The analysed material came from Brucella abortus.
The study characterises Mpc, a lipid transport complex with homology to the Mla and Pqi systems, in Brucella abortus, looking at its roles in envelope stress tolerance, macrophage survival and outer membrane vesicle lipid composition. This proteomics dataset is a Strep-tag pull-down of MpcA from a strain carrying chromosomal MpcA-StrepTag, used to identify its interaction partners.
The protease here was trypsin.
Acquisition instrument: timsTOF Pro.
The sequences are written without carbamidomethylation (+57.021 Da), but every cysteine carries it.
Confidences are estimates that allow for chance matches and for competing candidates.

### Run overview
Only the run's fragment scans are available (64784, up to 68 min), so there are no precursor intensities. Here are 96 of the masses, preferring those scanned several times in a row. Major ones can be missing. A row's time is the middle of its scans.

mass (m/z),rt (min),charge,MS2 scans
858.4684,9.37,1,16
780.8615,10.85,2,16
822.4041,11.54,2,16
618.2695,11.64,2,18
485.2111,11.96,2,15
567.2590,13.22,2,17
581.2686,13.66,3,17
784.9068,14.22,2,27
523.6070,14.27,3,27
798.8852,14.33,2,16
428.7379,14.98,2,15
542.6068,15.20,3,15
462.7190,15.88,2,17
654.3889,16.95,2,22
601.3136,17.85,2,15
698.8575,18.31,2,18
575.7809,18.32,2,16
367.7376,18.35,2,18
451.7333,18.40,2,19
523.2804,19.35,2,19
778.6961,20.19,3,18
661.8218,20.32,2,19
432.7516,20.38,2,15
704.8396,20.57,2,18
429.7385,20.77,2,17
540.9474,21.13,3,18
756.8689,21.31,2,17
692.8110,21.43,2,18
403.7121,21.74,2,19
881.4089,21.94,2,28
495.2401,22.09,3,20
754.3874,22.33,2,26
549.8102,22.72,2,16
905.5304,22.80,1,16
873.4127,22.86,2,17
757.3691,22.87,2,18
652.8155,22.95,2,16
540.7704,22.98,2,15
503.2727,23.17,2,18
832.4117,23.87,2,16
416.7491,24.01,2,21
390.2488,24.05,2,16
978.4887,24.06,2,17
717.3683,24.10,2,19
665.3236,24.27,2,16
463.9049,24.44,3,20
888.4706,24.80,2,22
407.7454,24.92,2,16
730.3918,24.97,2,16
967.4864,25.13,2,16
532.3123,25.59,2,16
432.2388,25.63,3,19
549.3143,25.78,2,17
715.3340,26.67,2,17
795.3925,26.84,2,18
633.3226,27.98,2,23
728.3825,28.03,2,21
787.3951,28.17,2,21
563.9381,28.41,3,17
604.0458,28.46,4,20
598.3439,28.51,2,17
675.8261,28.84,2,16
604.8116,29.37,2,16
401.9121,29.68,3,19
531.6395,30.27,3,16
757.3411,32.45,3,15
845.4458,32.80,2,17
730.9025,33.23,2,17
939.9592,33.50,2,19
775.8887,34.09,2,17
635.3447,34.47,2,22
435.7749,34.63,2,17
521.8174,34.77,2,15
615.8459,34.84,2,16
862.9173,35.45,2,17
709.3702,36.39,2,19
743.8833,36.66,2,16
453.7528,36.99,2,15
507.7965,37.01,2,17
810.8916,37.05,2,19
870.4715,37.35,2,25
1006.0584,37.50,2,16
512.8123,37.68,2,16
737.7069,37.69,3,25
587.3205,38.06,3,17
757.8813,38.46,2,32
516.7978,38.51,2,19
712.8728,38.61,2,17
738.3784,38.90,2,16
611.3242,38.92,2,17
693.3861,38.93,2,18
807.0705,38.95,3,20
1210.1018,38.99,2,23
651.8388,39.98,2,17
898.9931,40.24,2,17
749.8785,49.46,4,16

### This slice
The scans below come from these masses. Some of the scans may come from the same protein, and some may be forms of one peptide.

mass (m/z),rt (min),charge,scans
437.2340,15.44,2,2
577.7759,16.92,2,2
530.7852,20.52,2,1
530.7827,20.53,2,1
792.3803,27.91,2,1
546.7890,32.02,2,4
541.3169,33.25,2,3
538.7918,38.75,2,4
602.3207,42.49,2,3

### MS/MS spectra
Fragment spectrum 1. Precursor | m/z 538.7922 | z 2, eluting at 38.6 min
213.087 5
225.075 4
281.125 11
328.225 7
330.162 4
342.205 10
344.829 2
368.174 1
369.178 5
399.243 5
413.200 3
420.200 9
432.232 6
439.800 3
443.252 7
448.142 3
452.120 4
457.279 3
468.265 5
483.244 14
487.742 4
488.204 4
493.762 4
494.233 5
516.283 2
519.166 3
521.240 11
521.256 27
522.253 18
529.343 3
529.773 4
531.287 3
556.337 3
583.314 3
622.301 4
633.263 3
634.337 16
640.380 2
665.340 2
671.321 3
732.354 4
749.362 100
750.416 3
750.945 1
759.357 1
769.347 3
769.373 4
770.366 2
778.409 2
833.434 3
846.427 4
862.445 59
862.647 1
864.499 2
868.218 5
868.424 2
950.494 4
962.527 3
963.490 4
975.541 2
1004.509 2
What each peak is:
- 749.362: y7
- 862.445: y8
- 521.256: y5
- 634.337: y6
- 342.205: LID internal
- 420.200: y4
- 328.225: b3
- 443.252: b4
- 556.337: b5
- 975.541: y9
Top hit: TLIDLTGMGR (very strong)

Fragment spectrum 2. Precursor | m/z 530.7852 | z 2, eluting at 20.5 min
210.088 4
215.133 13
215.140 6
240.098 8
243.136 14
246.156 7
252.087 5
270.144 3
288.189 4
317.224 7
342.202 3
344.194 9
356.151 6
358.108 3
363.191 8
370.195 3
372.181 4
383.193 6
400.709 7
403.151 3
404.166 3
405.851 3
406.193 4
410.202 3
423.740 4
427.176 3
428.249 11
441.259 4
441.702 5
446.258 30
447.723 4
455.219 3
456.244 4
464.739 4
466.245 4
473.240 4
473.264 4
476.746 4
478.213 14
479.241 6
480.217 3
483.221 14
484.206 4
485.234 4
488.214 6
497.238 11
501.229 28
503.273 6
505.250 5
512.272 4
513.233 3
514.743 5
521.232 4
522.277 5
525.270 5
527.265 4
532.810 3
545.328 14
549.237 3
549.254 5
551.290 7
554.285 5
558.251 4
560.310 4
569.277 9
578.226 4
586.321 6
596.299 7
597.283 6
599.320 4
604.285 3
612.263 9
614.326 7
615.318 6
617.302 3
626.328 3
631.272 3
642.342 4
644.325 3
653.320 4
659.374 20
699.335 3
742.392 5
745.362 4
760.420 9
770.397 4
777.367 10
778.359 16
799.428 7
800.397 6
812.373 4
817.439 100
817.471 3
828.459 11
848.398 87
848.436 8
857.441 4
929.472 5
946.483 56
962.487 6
What each peak is:
- 817.439: y8
- 946.483: y9
- 446.258: y4
- 659.374: y6
- 545.328: y5
- 243.136: b2
- 428.249: y4-H2O
- 497.238: b5-H2O
- 760.420: y7
- 400.709: y8-NH3²⁺
- 614.326: b6
- 799.428: y8-H2O
- 317.224: y3
- 596.299: b6-H2O
- 597.283: b6-NH3
- 586.321: a6
- 215.140: a2
- 383.193: b4-H2O
- 929.472: y9-NH3
- 642.342: y6-NH3
- 456.244: NVEL internal
- 464.739: y9-H2O²⁺
- 342.202: VEL internal
Top hit: LEGTNVELGK isolated at M+1 (strong)

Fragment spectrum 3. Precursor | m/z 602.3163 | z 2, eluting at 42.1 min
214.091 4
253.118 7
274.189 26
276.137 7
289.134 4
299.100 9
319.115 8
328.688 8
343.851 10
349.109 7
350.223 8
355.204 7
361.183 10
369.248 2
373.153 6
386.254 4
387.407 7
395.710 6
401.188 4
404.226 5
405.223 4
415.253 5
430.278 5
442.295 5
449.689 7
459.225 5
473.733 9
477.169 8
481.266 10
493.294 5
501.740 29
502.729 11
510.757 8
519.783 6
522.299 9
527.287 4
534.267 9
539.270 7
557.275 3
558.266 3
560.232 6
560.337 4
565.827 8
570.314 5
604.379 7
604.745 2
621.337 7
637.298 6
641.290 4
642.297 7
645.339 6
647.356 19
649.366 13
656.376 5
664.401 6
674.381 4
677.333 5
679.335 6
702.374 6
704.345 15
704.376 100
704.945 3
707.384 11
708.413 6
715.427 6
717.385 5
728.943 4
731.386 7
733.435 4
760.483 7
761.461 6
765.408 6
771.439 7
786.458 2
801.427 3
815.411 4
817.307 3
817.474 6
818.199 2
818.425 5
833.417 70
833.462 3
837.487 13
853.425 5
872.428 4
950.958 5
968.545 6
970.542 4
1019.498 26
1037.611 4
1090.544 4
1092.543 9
What each peak is:
- 704.376: y6
- 833.417: y7
- 501.740: y8-NH3²⁺
- 1019.498: y8
- 274.189: y2
- 647.356: y5
- 534.267: y4
- 539.270: b5-H2O
- 373.153: WEG internal
- 1090.544: y9
- 815.411: y7-H2O
- 557.275: b5
Top hit: LAWEGLMEVR (very strong)

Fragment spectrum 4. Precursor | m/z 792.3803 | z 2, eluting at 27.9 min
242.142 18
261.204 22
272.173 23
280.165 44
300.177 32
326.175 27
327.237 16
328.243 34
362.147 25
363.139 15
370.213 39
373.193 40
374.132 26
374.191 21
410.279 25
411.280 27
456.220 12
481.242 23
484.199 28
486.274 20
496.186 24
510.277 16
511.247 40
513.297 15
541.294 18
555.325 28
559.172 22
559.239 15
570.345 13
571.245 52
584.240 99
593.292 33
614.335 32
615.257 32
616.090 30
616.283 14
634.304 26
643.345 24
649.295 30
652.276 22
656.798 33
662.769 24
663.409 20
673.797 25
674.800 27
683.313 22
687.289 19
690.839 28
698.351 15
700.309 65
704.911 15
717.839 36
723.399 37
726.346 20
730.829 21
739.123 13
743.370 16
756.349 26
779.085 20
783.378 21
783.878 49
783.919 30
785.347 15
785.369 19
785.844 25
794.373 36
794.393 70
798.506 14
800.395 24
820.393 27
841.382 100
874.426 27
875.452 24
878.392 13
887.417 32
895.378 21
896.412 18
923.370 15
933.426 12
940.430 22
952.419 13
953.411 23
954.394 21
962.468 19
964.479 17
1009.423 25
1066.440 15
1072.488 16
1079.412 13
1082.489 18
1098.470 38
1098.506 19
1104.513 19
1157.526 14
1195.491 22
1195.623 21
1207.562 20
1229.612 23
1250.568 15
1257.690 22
What each peak is:
- 841.382: y8
- 584.240: y5
- 700.309: y13²⁺
- 783.878: prec-NH3²⁺
- 1098.470: y10
- 614.335: b6
- 615.257: y11²⁺
- 690.839: b13²⁺
- 800.395: b8
- 953.411: y9-NH3
- 683.313: y6
- 783.378: prec-H2O²⁺
- 486.274: b5
- 726.346: b7-NH3
- 743.370: b7
- 952.419: y9-H2O
Top hit: ALGLMQEGTVHNENA (very strong)

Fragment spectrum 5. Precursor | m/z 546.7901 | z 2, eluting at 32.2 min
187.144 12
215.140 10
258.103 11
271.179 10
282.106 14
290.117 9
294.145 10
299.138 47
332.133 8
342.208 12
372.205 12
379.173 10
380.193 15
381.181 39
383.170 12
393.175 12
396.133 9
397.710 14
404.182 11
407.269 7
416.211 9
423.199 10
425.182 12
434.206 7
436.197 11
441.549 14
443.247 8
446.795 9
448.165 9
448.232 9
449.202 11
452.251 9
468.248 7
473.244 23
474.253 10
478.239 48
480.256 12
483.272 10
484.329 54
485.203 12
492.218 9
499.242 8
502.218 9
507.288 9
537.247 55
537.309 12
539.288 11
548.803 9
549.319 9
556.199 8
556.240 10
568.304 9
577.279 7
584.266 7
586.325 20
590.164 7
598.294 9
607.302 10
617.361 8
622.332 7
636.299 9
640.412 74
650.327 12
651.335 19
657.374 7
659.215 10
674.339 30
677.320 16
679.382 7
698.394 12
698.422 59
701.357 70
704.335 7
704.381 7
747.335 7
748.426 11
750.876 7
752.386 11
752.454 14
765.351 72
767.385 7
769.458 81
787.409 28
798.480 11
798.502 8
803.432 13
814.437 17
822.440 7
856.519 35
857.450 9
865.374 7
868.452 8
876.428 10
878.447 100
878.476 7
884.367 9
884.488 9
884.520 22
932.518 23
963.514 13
Compared with scan 1, this peptide measures about 16.00 Da heavier. Recurring here: that scan's b4. Moved by the same mass: that scan's y4 to 436.197, y5 to 537.247, y6 to 650.327, y7 to 765.351, y8 to 878.447.
What each peak is:
- 878.447: y8
- 765.351: y7
- 701.357: y7-CH4SO
- 537.247: y5
- 473.244: y5-CH4SO
- 586.325: y6-CH4SO
- 814.437: y8-CH4SO
- 187.144: a2
- 650.327: y6
- 436.197: y4
- 379.173: y3
- 215.140: b2
- 443.247: b4
- 747.335: y7-H2O
- 657.374: b6
Top hit: TLIDLTGM(+15.99)GR (very strong)

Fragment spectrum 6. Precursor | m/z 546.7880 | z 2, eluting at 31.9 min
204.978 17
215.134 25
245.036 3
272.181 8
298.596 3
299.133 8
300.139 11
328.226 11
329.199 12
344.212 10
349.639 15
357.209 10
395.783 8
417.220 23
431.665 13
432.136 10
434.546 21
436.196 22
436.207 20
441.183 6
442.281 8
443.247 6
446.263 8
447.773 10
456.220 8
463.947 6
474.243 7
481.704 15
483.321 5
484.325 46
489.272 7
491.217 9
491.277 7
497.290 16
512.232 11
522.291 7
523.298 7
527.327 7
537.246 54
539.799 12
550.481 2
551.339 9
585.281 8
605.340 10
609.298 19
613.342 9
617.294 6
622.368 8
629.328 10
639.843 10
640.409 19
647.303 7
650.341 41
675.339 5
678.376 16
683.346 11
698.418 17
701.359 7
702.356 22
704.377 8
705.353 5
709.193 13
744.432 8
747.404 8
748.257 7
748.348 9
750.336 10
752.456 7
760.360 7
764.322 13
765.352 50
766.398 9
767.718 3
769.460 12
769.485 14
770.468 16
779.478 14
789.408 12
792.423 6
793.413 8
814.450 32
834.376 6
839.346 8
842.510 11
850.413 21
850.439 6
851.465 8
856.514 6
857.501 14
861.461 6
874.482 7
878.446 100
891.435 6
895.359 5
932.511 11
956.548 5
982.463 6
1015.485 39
The same precursor as scan 5 and at about the same time. The peaks in common include that scan's b4, y4, y5, y6, y7 and y8.
What each peak is:
- 878.446: y8
- 537.246: y5
- 765.352: y7
- 650.341: y6
- 436.196: y4
- 328.226: b3
- 701.359: y7-CH4SO
- 443.247: b4
Top hit: TLIDLTGM(+15.99)GR (very strong)

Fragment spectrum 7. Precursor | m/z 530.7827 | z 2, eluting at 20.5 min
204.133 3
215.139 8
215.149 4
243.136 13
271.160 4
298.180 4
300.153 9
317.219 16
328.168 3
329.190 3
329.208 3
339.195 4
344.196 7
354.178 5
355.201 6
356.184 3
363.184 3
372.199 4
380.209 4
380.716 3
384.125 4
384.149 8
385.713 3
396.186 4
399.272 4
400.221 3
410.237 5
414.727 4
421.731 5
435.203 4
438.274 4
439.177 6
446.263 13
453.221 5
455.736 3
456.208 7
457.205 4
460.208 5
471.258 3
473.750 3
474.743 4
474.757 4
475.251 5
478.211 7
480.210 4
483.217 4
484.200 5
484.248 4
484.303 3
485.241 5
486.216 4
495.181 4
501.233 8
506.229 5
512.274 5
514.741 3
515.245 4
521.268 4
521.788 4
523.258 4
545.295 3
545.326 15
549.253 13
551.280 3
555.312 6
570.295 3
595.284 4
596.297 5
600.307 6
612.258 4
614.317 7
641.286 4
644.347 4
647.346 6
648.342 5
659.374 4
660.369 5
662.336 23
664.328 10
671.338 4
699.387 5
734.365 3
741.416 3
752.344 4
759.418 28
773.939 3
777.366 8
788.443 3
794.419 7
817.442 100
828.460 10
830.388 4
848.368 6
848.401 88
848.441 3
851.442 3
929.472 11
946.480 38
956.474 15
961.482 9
What each peak is:
- 848.401: y8
- 662.336: y6
- 549.253: y5
- 961.482: y9
- 777.366: y7
- 478.211: y4
- 460.208: y4-H2O
- 830.388: y8-H2O
- 363.184: y3
Top hit: VIADIADSEK (very strong)
Probably co-isolated: LEGTNVELGK [z=2] - y2 204.133, b2 243.136, b3 300.153, y3 317.219, y4 446.263, b5 515.245, y5 545.326, b6 614.317, y6 659.374, y8 817.442, y9 946.480

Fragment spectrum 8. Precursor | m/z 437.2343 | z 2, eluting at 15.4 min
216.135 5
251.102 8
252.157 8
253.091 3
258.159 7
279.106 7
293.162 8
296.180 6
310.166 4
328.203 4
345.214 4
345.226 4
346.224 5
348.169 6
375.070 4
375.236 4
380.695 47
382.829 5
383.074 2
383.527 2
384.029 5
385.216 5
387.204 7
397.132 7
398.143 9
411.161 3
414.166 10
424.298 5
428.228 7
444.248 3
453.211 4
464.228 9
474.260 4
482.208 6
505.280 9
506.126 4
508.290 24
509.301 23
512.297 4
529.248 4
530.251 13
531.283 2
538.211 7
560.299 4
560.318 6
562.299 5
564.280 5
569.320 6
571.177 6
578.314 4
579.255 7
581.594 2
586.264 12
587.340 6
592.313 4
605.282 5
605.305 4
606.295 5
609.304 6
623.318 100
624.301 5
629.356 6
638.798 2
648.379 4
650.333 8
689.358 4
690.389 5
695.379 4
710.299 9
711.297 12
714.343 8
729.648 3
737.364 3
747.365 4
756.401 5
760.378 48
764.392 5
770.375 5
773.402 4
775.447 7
What each peak is:
- 623.318: y5
- 760.378: y6
- 380.695: y6²⁺
- 508.290: y4
- 428.228: prec-H2O²⁺
- 348.169: b3-H2O
- 606.295: y5-NH3
- 328.203: y3-NH3
- 345.226: y3
- 605.305: y5-H2O
- 529.248: b4
Top hit: IHDYLGR (strong)

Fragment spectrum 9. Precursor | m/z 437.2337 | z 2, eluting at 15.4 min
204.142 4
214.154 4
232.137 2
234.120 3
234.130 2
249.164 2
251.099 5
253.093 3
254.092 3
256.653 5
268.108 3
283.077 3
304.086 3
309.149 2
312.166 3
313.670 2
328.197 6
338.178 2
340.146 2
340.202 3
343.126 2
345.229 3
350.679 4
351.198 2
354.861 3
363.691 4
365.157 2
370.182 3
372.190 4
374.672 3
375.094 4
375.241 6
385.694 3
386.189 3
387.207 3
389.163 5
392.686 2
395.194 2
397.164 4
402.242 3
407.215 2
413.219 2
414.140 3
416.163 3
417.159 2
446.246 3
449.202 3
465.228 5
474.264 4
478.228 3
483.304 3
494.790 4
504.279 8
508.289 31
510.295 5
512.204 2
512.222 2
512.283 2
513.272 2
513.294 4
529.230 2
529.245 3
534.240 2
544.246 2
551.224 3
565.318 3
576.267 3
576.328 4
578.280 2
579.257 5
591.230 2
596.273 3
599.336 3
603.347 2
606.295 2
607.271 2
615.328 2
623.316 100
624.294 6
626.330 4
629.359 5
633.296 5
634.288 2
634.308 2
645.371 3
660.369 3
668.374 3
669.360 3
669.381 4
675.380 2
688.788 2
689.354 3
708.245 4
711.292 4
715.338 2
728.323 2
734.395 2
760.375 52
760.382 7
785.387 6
The same precursor as scan 8 and at about the same time. Shared peaks include that scan's b4, y3, y4, y5 and y6.
What each peak is:
- 623.316: y5
- 760.375: y6
- 508.289: y4
- 328.197: y3-NH3
- 345.229: y3
- 529.245: b4
- 449.202: DYLG internal
- 312.166: y5²⁺
- 253.093: HD internal
- 232.137: y2
- 606.295: y5-NH3
- 338.178: a3
Top hit: IHDYLGR (very strong)

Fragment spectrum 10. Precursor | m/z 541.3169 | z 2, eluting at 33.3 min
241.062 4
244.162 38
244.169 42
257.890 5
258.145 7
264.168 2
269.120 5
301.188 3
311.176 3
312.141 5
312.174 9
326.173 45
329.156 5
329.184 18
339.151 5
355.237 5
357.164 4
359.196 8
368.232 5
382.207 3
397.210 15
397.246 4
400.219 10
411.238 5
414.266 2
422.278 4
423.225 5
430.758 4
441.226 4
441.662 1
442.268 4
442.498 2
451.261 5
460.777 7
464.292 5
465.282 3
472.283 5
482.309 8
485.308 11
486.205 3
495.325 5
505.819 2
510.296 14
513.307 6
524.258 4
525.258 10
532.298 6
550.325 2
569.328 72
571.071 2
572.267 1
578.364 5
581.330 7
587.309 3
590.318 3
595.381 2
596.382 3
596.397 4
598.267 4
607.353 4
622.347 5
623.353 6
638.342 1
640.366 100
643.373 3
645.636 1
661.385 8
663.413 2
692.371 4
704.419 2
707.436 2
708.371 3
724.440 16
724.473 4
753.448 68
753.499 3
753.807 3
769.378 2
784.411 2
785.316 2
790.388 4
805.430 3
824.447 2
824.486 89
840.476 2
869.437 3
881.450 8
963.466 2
What each peak is:
- 640.366: y6
- 824.486: y8
- 569.328: y5
- 753.448: y7
- 326.173: PID internal
- 244.169: y2
- 329.184: b4
- 397.210: APID internal
- 485.308: a6
- 312.174: y6-NH3²⁺
- 359.196: y3
- 460.777: y9-NH3²⁺
- 258.145: b3
- 513.307: b6
- 423.225: PIDP internal
- 622.347: y6-H2O
- 355.237: GIAI internal
- 472.283: y4
- 442.268: b5
- 301.188: a4
- 311.176: b4-H2O
Top hit: SGIAIAPIDPK (very strong)

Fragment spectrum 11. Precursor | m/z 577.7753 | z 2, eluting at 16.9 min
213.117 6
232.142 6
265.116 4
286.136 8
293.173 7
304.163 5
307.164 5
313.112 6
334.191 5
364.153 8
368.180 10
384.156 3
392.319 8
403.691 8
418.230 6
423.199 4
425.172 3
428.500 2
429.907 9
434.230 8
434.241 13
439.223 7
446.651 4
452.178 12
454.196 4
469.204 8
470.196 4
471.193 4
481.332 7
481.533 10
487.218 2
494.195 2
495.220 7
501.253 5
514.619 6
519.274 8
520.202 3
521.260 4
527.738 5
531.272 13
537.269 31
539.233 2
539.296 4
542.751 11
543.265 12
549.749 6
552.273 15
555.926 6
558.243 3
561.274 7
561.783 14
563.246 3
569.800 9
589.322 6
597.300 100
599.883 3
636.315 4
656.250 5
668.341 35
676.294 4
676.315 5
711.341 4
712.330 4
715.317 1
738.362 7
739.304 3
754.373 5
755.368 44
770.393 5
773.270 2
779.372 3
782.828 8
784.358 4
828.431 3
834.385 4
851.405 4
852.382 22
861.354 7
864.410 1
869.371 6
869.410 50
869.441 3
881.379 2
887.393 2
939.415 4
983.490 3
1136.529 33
What each peak is: none made
Top hit: no confident match

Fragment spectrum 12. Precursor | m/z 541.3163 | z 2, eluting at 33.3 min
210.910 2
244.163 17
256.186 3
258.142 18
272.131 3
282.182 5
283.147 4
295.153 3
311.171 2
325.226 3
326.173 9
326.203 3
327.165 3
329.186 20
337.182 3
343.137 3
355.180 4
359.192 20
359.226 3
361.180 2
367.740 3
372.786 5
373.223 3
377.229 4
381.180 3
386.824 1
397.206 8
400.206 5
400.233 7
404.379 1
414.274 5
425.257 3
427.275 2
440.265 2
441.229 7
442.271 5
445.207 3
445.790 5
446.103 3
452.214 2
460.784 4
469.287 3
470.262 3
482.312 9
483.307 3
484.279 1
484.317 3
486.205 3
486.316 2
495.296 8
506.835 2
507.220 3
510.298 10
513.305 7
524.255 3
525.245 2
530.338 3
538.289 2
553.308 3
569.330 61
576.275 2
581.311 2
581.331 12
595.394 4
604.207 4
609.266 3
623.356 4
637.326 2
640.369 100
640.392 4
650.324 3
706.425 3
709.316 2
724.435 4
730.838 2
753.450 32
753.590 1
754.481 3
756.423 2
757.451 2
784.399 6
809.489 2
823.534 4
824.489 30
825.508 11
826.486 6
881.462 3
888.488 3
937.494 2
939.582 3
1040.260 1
Same precursor as scan 10 and at about the same time. Recurring here: scan 10's b5, b6, y2, y3, y5, y6, y7 and y8.
What each peak is:
- 640.369: y6
- 569.330: y5
- 753.450: y7
- 824.489: y8
- 359.192: y3
- 329.186: b4
- 258.142: b3
- 244.163: y2
- 326.173: PID internal
- 397.206: APID internal
- 495.296: b6-H2O
- 513.305: b6
- 414.274: a5
- 282.182: IAP internal
- 442.271: b5
- 377.229: y7²⁺
- 460.784: y9-NH3²⁺
- 469.287: y9²⁺
- 311.171: b4-H2O
Top hit: SGIAIAPIDPK (very strong)

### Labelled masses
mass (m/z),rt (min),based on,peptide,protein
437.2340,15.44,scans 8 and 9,IHDYLGR,tRNA threonylcarbamoyladenosine biosynthesis protein TsaE (Q57AG0)
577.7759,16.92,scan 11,unknown,-
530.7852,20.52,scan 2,LEGTNVELGK isolated at M+1,sucC
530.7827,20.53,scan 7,VIADIADSEK,tRNA threonylcarbamoyladenosine biosynthesis protein TsaE (Q57AG0)
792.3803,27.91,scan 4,ALGLMQEGTVHNENA,tRNA threonylcarbamoyladenosine biosynthesis protein TsaE (Q57AG0)
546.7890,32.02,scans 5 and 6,TLIDLTGM(+15.99)GR,"Transcriptional regulator, GntR family (Q57B92)"
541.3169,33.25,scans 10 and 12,SGIAIAPIDPK,"Transcriptional regulator, GntR family (Q57B92)"
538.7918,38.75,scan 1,TLIDLTGMGR,"Transcriptional regulator, GntR family (Q57B92)"
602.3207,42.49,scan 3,LAWEGLMEVR,"Transcriptional regulator, GntR family (Q57B92)"

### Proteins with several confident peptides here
- Scans 1, 3, 5, 6, 10 and 12: 3 peptides of Transcriptional regulator, GntR family (BruAb1_1775, Q57B92). These scans cover residues 57-66, 76-85 and 88-98 of its 231 residues.
- Scans 4, 7, 8 and 9: 3 peptides of tRNA threonylcarbamoyladenosine biosynthesis protein TsaE (BruAb1_2075, Q57AG0). These scans cover residues 350-359, 477-483 and 499-513 of its 513 residues.